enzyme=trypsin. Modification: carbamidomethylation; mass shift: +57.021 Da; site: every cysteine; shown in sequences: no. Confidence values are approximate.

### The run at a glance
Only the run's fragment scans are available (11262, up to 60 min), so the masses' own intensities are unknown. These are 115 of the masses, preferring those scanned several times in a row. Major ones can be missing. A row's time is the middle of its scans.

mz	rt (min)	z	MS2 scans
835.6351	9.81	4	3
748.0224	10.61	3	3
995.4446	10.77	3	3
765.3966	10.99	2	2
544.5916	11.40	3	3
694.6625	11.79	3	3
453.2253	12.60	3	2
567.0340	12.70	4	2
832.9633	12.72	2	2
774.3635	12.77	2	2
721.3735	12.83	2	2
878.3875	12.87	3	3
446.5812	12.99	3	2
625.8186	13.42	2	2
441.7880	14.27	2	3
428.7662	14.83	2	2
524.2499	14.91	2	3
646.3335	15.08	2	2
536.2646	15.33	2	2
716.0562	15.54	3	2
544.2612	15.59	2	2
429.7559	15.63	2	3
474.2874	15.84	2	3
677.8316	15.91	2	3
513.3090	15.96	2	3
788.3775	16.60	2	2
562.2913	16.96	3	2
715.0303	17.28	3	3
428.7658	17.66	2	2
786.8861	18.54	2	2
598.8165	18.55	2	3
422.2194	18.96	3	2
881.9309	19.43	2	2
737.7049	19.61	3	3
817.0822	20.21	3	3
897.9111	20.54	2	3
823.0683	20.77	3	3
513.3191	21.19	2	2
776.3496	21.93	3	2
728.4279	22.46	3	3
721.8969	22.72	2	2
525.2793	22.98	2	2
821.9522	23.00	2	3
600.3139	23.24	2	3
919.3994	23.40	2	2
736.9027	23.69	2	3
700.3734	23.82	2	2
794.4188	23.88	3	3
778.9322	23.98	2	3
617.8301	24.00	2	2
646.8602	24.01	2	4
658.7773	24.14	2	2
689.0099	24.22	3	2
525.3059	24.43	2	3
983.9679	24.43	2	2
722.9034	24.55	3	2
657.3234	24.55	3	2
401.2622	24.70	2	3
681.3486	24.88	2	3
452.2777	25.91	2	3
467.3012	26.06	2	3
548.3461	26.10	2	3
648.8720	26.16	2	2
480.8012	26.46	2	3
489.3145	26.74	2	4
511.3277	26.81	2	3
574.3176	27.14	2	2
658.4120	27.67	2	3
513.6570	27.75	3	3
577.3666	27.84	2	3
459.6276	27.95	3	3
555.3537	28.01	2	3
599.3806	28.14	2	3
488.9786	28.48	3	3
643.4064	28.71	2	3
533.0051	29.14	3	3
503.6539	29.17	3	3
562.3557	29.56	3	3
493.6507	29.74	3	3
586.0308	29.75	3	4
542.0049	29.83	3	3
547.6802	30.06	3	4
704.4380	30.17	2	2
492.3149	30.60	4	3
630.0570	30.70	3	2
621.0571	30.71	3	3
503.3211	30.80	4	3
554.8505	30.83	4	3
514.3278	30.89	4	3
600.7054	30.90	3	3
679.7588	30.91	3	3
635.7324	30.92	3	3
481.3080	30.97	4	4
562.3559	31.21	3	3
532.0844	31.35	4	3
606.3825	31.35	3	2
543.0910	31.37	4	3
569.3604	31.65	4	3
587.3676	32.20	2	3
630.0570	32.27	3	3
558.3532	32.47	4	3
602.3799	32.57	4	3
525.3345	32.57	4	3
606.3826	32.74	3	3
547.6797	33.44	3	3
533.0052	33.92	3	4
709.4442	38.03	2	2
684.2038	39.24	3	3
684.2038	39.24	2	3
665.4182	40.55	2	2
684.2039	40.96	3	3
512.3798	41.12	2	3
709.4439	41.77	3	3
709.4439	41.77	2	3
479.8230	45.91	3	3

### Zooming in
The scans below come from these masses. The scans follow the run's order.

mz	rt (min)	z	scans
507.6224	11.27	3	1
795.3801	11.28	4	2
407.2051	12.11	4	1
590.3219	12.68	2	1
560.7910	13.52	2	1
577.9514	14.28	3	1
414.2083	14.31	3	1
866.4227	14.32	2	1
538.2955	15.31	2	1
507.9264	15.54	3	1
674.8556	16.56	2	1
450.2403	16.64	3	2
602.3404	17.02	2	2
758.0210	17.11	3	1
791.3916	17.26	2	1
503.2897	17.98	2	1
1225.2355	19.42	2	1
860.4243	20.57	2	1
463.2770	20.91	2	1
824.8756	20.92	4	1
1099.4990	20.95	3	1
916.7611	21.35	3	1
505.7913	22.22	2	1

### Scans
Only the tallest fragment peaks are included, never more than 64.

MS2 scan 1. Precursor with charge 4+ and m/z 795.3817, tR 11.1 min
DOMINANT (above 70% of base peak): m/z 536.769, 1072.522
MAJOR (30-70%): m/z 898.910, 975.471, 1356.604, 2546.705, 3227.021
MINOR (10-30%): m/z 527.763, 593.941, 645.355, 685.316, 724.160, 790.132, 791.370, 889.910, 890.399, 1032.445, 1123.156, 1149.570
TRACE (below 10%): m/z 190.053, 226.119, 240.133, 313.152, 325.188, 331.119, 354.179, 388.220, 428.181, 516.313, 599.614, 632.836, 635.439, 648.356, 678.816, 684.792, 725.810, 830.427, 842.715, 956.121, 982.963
Peptide call: (+42.01)-M(+15.99)EEGGRDKAPVQPQQSPAAAPGGTDEKPSGK, good, 90%
Annotation: y4 (388.220) | y5 (516.313) | y6 (645.355) | y10 (975.471) | y11 (1072.522) | y11²⁺ (536.769) | b1 (190.053) | b9 (1032.445) | b12 (1356.604) | b12²⁺ (678.816) | b14²⁺ (791.370) | b16²⁺ (898.910) | b16³⁺ (599.614) | b18²⁺ (982.963) | y11-H2O²⁺ (527.763) | b16-H2O²⁺ (889.910) | b16-NH3²⁺ (890.399) | int. QP (226.119) | int. PAA (240.133) | int. QSP (313.152) | int. PVQ (325.188) | int. QPQ (354.179) | int. PGGTD (428.181)

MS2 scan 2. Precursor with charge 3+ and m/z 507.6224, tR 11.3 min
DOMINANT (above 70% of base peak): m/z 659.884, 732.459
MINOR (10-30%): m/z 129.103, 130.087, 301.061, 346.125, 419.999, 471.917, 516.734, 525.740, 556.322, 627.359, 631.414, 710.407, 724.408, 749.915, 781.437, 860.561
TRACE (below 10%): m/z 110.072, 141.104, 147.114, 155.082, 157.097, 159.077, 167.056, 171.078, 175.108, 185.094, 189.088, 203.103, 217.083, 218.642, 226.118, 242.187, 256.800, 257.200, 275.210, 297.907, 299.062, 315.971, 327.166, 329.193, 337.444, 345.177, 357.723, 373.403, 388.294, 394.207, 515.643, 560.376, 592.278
Peptide call: TTSEELKTATALKK, firm, 99%
Annotation: y1 (147.114) | y2 (275.210) | y3 (388.294) | y5 (560.376) | y6 (631.414) | y7 (732.459) | y8 (860.561) | y12²⁺ (659.884) | y13²⁺ (710.407) | b2 (203.103) | y1-H2O (129.103) | y1-NH3 (130.087) | y2-H2O (257.200) | y7-H2O²⁺ (357.723) | b2-H2O (185.094) | a2 (175.108) | int. TS-H2O (171.078) | int. TS (189.088) | int. SE (217.083) | int. LK (242.187) | int. TATA (345.177) | int. SEE (346.125)

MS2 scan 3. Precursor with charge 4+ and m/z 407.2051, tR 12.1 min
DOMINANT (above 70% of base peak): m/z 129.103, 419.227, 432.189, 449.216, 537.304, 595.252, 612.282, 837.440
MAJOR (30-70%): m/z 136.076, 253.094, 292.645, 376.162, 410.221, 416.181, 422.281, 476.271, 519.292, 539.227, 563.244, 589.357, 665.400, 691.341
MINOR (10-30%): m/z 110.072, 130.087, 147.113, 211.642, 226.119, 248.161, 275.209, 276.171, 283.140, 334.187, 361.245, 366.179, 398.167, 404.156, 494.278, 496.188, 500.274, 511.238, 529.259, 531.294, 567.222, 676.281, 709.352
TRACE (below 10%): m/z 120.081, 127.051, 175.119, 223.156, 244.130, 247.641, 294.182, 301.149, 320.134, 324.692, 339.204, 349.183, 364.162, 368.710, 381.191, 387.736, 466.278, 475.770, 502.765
Peptide call: M(+15.99)LHDYIGDKDFKK, firm, 98%
Annotation: y1 (147.113) | y2 (275.209) | y3 (422.281) | y3²⁺ (211.642) | y4 (537.304) | y5 (665.400) | y7²⁺ (419.227) | y8²⁺ (475.770) | b5 (676.281) | y1-H2O (129.103) | y1-NH3 (130.087) | y4-H2O (519.292) | y5-NH3²⁺ (324.692) | y7-H2O²⁺ (410.221) | b3-CH4SO (334.187) | b4-CH4SO (449.216) | b5-CH4SO (612.282) | int. GDK (301.149) | int. LHD (366.179) | int. GDKD (416.181) | Imm-H (110.072) | Imm-F (120.081) | Imm-Y (136.076)

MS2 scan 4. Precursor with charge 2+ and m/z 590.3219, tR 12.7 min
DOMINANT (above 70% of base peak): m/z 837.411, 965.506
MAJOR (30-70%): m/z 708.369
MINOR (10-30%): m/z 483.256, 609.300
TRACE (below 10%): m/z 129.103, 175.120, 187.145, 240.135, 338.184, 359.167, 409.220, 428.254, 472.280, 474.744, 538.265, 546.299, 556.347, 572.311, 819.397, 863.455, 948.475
Peptide call: TIKEVAEAYR, firm, 99%
Annotation: y1 (175.120) | y2 (338.184) | y3 (409.220) | y4 (538.265) | y5 (609.300) | y6 (708.369) | y7 (837.411) | y8 (965.506) | y8²⁺ (483.256) | b4 (472.280) | y7-H2O (819.397) | y8-NH3 (948.475) | y8-NH3²⁺ (474.744) | a2 (187.145) | int. KEVA (428.254)

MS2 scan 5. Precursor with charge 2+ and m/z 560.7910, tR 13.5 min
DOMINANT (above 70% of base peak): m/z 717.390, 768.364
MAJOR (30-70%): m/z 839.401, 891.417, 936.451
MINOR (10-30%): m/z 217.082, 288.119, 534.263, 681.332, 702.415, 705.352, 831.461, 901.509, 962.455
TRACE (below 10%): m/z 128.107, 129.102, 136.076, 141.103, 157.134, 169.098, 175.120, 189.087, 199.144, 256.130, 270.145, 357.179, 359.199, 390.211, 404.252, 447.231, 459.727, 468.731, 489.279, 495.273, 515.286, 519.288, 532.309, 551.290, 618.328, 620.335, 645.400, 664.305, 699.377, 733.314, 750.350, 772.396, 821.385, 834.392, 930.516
Peptide call: LAPASFSGSGAR, firm, 99%
Annotation: y1 (175.120) | y4 (390.211) | y5 (447.231) | y6 (534.263) | y7 (681.332) | y8 (768.364) | y9 (839.401) | y10 (936.451) | y10²⁺ (468.731) | y7-NH3 (664.305) | y8-H2O (750.350) | y9-H2O (821.385) | y10-H2O²⁺ (459.727) | a2 (157.134) | int. AP-CO (141.103) | int. AP (169.098) | int. PAS (256.130)

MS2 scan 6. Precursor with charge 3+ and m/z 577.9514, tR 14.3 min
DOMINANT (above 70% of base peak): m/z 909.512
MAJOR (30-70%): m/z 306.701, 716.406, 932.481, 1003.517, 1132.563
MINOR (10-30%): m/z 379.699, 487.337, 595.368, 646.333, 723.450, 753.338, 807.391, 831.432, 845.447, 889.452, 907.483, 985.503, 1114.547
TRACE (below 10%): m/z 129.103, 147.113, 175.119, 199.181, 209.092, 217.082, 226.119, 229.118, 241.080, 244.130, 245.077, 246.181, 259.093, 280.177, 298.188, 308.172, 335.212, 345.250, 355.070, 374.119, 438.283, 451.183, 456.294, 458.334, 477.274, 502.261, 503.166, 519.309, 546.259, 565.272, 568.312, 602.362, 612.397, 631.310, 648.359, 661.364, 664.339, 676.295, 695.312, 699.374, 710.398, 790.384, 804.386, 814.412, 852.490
Peptide call: LLDEEEATDNDLRAK, firm, 99%
Annotation: y1 (147.113) | y4 (487.337) | y5 (602.362) | y6 (716.406) | y7 (831.432) | y8 (932.481) | y9 (1003.517) | y9²⁺ (502.261) | y10 (1132.563) | y11²⁺ (631.310) | y13²⁺ (753.338) | y1-H2O (129.103) | y6-NH3 (699.374) | y7-NH3 (814.412) | y9-H2O (985.503) | y10-H2O (1114.547) | a2 (199.181) | int. TD (217.082) | int. LD (229.118) | int. EE-H2O (241.080) | int. DE (245.077) | int. EE (259.093) | int. DEE (374.119) | int. DEEE (503.166)

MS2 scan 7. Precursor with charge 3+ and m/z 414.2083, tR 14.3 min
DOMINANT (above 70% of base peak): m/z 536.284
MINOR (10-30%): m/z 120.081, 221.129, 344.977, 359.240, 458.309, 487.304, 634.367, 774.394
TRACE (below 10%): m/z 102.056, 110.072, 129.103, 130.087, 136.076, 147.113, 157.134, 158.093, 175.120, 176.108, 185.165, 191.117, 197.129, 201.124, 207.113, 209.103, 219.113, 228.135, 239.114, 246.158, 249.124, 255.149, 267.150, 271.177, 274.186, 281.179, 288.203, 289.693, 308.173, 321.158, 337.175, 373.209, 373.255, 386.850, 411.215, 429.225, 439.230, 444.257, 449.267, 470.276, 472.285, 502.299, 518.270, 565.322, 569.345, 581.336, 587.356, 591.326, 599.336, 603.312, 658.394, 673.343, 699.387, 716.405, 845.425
Peptide call: TFFATHPTYR, firm, 99%
Annotation: y1 (175.120) | y3 (439.230) | y4 (536.284) | y5 (673.343) | y5²⁺ (337.175) | y6 (774.394) | y7 (845.425) | b2 (249.124) | y1-NH3 (158.093) | y2-NH3 (321.158) | y4-H2O (518.270) | a2 (221.129) | int. FA-CO (191.117) | int. FA (219.113) | int. TH (239.114) | Imm-H (110.072) | Imm-F (120.081) | Imm-Y (136.076)

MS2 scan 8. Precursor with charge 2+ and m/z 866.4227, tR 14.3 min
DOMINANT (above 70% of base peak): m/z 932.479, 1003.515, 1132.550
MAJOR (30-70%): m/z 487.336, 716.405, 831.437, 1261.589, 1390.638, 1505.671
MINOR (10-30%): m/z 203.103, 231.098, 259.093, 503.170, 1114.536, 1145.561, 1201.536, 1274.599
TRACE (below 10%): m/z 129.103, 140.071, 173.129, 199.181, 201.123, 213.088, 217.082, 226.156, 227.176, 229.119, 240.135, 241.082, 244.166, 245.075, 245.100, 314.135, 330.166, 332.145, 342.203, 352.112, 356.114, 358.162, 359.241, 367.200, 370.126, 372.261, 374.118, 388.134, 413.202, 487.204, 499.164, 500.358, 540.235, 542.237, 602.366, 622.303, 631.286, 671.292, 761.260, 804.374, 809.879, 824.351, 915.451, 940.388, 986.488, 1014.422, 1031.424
Same neutral mass as scan 6, at another charge and at about the same time. The peaks in common include scan 6's y4, y5, y6, y7, y8, y9 and y10.
Peptide call: LLDEEEATDNDLRAK, firm, 99%
Annotation: y4 (487.336) | y5 (602.366) | y6 (716.405) | y7 (831.437) | y8 (932.479) | y9 (1003.515) | y10 (1132.550) | y11 (1261.589) | y12 (1390.638) | y13 (1505.671) | y14²⁺ (809.879) | b2 (227.176) | b3 (342.203) | y1-H2O (129.103) | y2-NH3 (201.123) | y8-NH3 (915.451) | y9-NH3 (986.488) | y10-H2O (1114.536) | y11-H2O²⁺ (622.303) | a2 (199.181) | int. TD (217.082) | int. LD (229.119) | int. EE-CO (231.098) | int. EE-H2O (241.082) | int. DE (245.075) | int. EE (259.093) | int. LDE (358.162) | int. EEE-H2O (370.126) | int. DEE (374.118) | int. EEE (388.134) | int. LDEE (487.204)

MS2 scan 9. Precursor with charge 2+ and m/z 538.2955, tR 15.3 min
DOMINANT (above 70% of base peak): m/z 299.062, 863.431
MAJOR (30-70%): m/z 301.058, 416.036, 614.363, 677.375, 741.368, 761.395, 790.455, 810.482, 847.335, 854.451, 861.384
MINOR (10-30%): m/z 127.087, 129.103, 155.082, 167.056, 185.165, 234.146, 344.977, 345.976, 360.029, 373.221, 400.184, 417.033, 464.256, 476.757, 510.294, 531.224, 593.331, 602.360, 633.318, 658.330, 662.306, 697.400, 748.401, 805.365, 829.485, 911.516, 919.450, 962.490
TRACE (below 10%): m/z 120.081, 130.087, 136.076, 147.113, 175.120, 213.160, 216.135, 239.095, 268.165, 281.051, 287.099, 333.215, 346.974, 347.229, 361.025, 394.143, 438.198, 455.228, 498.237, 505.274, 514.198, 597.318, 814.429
Peptide call: IVDGNLMVSK, firm, 99%
Annotation: y1 (147.113) | y2 (234.146) | y3 (333.215) | y4 (464.256) | y7 (748.401) | y8 (863.431) | b2 (213.160) | y1-H2O (129.103) | y1-NH3 (130.087) | y2-H2O (216.135) | a2 (185.165)

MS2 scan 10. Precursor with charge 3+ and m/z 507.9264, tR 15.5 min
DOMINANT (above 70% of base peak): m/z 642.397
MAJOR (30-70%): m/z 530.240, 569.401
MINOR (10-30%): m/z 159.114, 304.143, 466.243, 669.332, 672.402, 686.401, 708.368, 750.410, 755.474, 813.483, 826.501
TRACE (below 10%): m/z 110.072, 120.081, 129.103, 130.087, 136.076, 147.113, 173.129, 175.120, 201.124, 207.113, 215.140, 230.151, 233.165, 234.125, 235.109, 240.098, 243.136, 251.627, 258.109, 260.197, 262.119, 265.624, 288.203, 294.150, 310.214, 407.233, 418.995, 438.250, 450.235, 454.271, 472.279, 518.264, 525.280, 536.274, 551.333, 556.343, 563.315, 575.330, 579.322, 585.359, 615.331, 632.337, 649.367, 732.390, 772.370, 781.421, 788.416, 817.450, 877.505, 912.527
Peptide call: RM(+15.99)PELETLEIM(+15.99)K, firm, 99%
Annotation: y1 (147.113) | y2 (294.150) | y3 (407.233) | y4 (536.274) | y5 (649.367) | y6 (750.410) | b2 (304.143) | b4 (530.240) | b4²⁺ (265.624) | b6 (772.370) | y1-H2O (129.103) | y1-NH3 (130.087) | y2-CH4SO (230.151) | y4-CH4SO (472.279) | y4-H2O (518.264) | y5-CH4SO (585.359) | y5-NH3 (632.337) | y6-H2O (732.390) | b4-CH4SO (466.243) | b6-CH4SO (708.368)

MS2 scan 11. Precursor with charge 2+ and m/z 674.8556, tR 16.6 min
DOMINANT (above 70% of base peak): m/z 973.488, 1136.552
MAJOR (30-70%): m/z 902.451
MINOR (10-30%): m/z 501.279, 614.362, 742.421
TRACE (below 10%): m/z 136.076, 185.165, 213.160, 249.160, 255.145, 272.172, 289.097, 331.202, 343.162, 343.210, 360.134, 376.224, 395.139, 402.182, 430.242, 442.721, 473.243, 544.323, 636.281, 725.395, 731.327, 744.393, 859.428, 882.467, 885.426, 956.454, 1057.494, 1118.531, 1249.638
Peptide call: VLYACQLASAPR, firm, 99%
Annotation: y2 (272.172) | y3 (343.210) | y4 (430.242) | y5 (501.279) | y6 (614.362) | y7 (742.421) | y8 (902.451) | y9 (973.488) | y10 (1136.552) | y11 (1249.638) | b2 (213.160) | b3 (376.224) | y2-NH3 (255.145) | y7-NH3 (725.395) | y8-NH3 (885.426) | y8-H2O²⁺ (442.721) | a2 (185.165) | int. CQ (289.097) | int. ACQ (360.134) | int. YAC (395.139) | int. CQL (402.182) | Imm-Y (136.076)

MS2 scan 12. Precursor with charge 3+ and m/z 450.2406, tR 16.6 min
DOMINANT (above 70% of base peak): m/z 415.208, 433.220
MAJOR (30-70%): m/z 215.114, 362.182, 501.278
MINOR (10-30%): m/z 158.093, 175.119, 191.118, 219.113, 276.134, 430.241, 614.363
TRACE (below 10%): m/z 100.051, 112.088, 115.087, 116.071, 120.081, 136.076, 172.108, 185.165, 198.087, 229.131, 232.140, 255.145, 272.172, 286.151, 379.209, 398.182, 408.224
Same neutral mass as scan 11, at another charge and at about the same time. Shared peaks include scan 11's y2, y4, y5 and y6.
Peptide call: VLYACQLASAPR, firm, 99%
Annotation: y1 (175.119) | y2 (272.172) | y3²⁺ (172.108) | y4 (430.241) | y5 (501.278) | y6 (614.363) | y1-NH3 (158.093) | y2-NH3 (255.145) | a2 (185.165) | Imm-R-NH3 (112.088) | Imm-Y (136.076)

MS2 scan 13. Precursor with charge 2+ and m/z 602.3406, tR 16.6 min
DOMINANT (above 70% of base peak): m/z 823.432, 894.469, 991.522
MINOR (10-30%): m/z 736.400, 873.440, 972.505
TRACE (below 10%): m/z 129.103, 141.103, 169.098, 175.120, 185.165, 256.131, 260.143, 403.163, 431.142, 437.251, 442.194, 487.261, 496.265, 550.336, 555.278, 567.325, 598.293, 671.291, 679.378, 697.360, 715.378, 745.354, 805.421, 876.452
Peptide call: VLPASGEIYVR, firm, 99%
Annotation: y1 (175.120) | y3 (437.251) | y4 (550.336) | y5 (679.378) | y6 (736.400) | y7 (823.432) | y8 (894.469) | y9 (991.522) | y9²⁺ (496.265) | y7-H2O (805.421) | y8-H2O (876.452) | y9-H2O²⁺ (487.261) | a2 (185.165) | int. PA-CO (141.103) | int. PA (169.098) | int. PAS (256.131) | int. PASGE (442.194) | int. PASGEI (555.278)

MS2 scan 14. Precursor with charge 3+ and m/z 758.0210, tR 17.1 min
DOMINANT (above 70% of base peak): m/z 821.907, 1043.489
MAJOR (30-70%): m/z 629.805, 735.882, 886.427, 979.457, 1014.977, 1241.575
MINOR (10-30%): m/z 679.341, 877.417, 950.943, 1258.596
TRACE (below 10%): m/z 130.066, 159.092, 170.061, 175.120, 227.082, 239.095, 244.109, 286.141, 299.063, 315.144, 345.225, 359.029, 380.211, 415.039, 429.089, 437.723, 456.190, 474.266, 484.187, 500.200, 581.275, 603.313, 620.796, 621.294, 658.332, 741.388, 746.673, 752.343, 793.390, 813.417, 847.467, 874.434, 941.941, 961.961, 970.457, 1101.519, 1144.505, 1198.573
Peptide call: WGAGEEGDLVPASEDREEGLR, firm, 99%
Annotation: y1 (175.120) | y3 (345.225) | y4 (474.266) | y5 (603.313) | y6²⁺ (380.211) | y7 (874.434) | y7²⁺ (437.723) | y10²⁺ (581.275) | y11 (1258.596) | y11²⁺ (629.805) | y12²⁺ (679.341) | y13²⁺ (735.882) | y14²⁺ (793.390) | y15²⁺ (821.907) | y16²⁺ (886.427) | y17²⁺ (950.943) | y18²⁺ (979.457) | y19²⁺ (1014.977) | y20²⁺ (1043.489) | b2 (244.109) | b3 (315.144) | y6-H2O (741.388) | y10-NH3 (1144.505) | y11-NH3 (1241.575) | y11-H2O²⁺ (620.796) | y11-NH3²⁺ (621.294) | y16-H2O²⁺ (877.417) | y17-H2O²⁺ (941.941) | y18-H2O²⁺ (970.457) | precursor-NH3³⁺ (752.343) | int. GDL (286.141) | int. PASED (500.200) | Imm-W (159.092)

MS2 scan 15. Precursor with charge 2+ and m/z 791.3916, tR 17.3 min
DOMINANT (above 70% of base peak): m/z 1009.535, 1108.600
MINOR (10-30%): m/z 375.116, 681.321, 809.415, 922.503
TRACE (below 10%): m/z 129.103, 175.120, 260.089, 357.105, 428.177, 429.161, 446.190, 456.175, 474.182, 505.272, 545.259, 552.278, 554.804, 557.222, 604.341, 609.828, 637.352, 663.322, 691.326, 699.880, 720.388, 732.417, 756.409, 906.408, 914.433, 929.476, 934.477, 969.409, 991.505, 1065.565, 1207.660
Peptide call: SGDDVVSLKEYVDR, firm, 99%
Annotation: y1 (175.120) | y4 (552.278) | y5 (681.321) | y6 (809.415) | y7 (922.503) | y8 (1009.535) | y8²⁺ (505.272) | y9 (1108.600) | y9²⁺ (554.804) | y10 (1207.660) | y10²⁺ (604.341) | b3 (260.089) | b4 (375.116) | b5 (474.182) | b4-H2O (357.105) | b5-H2O (456.175) | a5 (446.190)

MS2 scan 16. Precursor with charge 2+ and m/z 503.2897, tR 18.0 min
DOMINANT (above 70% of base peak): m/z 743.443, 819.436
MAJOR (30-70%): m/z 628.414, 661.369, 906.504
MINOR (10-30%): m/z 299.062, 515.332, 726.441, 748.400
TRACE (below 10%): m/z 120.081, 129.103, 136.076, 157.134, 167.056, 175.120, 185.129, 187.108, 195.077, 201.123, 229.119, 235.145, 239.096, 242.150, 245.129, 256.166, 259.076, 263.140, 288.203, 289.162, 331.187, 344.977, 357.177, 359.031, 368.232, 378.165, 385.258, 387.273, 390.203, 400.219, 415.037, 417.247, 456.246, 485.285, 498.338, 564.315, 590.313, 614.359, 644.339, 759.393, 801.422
Peptide call: VYDIQVLR, firm, 99%
Annotation: y1 (175.120) | y2 (288.203) | y3 (387.273) | y4 (515.332) | y5 (628.414) | y6 (743.443) | y7 (906.504) | b2 (263.140) | b3 (378.165) | b2-H2O (245.129) | a2 (235.145) | int. DI-CO (201.123) | int. DI (229.119) | int. IQ (242.150) | int. DIQ (357.177) | int. DIQV (456.246) | Imm-Y (136.076)

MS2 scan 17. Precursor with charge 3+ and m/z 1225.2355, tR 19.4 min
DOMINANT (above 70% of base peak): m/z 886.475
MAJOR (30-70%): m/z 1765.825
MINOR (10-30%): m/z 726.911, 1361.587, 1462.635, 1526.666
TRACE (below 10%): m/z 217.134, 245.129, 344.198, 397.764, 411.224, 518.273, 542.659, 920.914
Peptide call: FPVVDAGPEETPRPEVESM(+15.99)LDSESGDPTGLGQASR picked at isotope +1, tentative, 55% / other, tentative, 45%
Annotation: y5 (518.273) | y9 (886.475) | b2 (245.129) | b3 (344.198) | a2 (217.134) | int. PVVD (411.224)

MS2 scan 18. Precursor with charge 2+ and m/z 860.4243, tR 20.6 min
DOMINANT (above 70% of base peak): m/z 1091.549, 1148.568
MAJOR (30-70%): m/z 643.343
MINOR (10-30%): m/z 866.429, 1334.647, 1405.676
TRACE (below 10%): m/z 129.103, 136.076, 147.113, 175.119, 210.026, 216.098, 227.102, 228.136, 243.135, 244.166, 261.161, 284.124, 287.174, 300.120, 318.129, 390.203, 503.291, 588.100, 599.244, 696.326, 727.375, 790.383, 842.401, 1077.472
Peptide call: GSAVAWGPGAGLGFSETR, good, 90%
Annotation: y1 (175.119) | y6 (696.326) | y8 (866.429) | y11 (1091.549) | y12 (1148.568) | y13 (1334.647) | y14 (1405.676) | b3 (216.098) | int. GLG (228.136) | int. SET-H2O (300.120) | int. SET (318.129)

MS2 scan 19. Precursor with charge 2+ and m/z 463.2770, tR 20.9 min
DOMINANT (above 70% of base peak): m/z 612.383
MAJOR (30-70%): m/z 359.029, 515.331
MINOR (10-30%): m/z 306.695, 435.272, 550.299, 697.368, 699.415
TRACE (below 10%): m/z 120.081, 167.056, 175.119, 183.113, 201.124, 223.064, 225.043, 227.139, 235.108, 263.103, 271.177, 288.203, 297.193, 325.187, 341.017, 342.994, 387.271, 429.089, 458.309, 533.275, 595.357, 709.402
Peptide call: (+42.01)-ALSPGAVLR, firm, 99%
Annotation: y1 (175.119) | y2 (288.203) | y3 (387.271) | y4 (458.309) | y5 (515.331) | y6 (612.383) | y6²⁺ (306.695) | y7 (699.415) | b2 (227.139) | y2-NH3 (271.177) | y6-NH3 (595.357) | int. LS-H2O (183.113) | int. LS (201.124) | int. PGAV (325.187)

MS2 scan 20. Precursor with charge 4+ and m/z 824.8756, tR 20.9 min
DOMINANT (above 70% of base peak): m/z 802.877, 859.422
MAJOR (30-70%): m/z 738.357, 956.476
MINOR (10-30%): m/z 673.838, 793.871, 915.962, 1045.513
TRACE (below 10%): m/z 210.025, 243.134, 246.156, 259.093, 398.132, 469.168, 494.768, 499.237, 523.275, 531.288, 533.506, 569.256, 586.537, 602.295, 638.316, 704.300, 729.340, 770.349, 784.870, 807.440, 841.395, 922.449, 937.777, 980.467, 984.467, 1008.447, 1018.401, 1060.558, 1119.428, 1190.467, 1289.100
Peptide call: EGDGGAPHGEETAEELLEEATEGTAEGEGIRR, good, 90%
Annotation: y9²⁺ (494.768) | y10²⁺ (523.275) | y12²⁺ (638.316) | y13²⁺ (673.838) | y14²⁺ (738.357) | y15²⁺ (802.877) | y16²⁺ (859.422) | y17²⁺ (915.962) | y15-H2O²⁺ (793.871) | b5-H2O (398.132) | b6-H2O (469.168) | b12-H2O (1119.428) | b13-H2O (1190.467) | int. EL (243.134) | int. EE (259.093)

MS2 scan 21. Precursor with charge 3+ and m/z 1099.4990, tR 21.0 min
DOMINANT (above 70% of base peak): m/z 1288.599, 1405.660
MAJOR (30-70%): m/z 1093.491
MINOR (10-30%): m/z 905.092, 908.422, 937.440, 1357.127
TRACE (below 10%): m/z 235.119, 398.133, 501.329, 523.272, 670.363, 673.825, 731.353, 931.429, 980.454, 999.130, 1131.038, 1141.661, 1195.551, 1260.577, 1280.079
Peptide call: EGDGGAPHGEETAEELLEEATEGTAEGEGIRR, good, 90%
Annotation: y4 (501.329) | y10²⁺ (523.272) | y13²⁺ (673.825) | y21²⁺ (1131.038) | y22²⁺ (1195.551) | y24²⁺ (1288.599) | y25²⁺ (1357.127) | y26²⁺ (1405.660) | y29³⁺ (999.130) | y6-NH3 (670.363) | y24-NH3²⁺ (1280.079) | b5-H2O (398.133) | precursor-H2O³⁺ (1093.491) | int. PH (235.119)

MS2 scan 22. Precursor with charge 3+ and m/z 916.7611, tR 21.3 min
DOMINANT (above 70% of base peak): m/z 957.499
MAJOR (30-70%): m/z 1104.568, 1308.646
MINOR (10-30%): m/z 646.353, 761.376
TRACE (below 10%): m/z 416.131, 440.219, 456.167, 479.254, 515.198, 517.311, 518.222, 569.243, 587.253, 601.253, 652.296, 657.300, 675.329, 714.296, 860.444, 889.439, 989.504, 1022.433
Peptide call: ATVANM(+15.99)APEYGATM(+15.99)GFFPVDEQTLR, good, 90%
Annotation: y4 (517.311) | y5 (646.353) | y6 (761.376) | y7 (860.444) | y8 (957.499) | y8²⁺ (479.254) | y9 (1104.568) | y11 (1308.646) | b5-NH3 (440.219) | b6-NH3 (587.253) | b7-H2O (657.300) | int. PEYGA (518.222)

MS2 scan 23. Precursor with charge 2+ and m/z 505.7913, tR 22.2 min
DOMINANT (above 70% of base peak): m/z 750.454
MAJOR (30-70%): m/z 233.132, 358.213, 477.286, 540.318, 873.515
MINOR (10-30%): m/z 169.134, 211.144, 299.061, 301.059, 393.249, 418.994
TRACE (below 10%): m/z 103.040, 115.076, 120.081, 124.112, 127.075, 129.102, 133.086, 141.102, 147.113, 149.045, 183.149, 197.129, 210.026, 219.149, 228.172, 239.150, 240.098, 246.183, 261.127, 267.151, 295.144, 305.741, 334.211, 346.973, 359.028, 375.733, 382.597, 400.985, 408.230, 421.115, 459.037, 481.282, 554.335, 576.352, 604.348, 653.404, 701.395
Peptide call: M(+15.99)LPIFFVK, firm, 99%
Annotation: y1 (147.113) | y2 (246.183) | y3 (393.249) | y4 (540.318) | y5 (653.404) | y6 (750.454) | y6²⁺ (375.733) | b2 (261.127) | y1-H2O (129.102) | y2-H2O (228.172) | b2-CH4SO (197.129) | b5-CH4SO (554.335) | a2 (233.132) | int. LP-CO (183.149) | int. LP (211.144) | int. FF-CO (267.151) | int. FF (295.144) | int. PIF (358.213) | int. IFF (408.230) | int. PIFFV (604.348) | Imm-F (120.081)

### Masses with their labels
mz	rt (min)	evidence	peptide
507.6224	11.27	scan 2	TTSEELKTATALKK
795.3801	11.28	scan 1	(+42.01)-M(+15.99)EEGGRDKAPVQPQQSPAAAPGGTDEKPSGK
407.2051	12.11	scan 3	M(+15.99)LHDYIGDKDFKK
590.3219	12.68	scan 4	TIKEVAEAYR
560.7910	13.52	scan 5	LAPASFSGSGAR
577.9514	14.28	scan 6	LLDEEEATDNDLRAK
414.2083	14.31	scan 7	TFFATHPTYR
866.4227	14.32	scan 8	LLDEEEATDNDLRAK
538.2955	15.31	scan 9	IVDGNLMVSK
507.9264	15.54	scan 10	RM(+15.99)PELETLEIM(+15.99)K
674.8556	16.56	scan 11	VLYACQLASAPR
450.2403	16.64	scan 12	VLYACQLASAPR
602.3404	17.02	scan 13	VLPASGEIYVR
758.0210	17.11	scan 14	WGAGEEGDLVPASEDREEGLR
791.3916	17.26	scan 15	SGDDVVSLKEYVDR
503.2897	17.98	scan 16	VYDIQVLR
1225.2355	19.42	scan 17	FPVVDAGPEETPRPEVESM(+15.99)LDSESGDPTGLGQASR picked at isotope +1 (uncertain)
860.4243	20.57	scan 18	GSAVAWGPGAGLGFSETR
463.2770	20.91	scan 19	(+42.01)-ALSPGAVLR
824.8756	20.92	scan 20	EGDGGAPHGEETAEELLEEATEGTAEGEGIRR
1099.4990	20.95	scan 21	EGDGGAPHGEETAEELLEEATEGTAEGEGIRR
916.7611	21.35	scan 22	ATVANM(+15.99)APEYGATM(+15.99)GFFPVDEQTLR
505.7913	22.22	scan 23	M(+15.99)LPIFFVK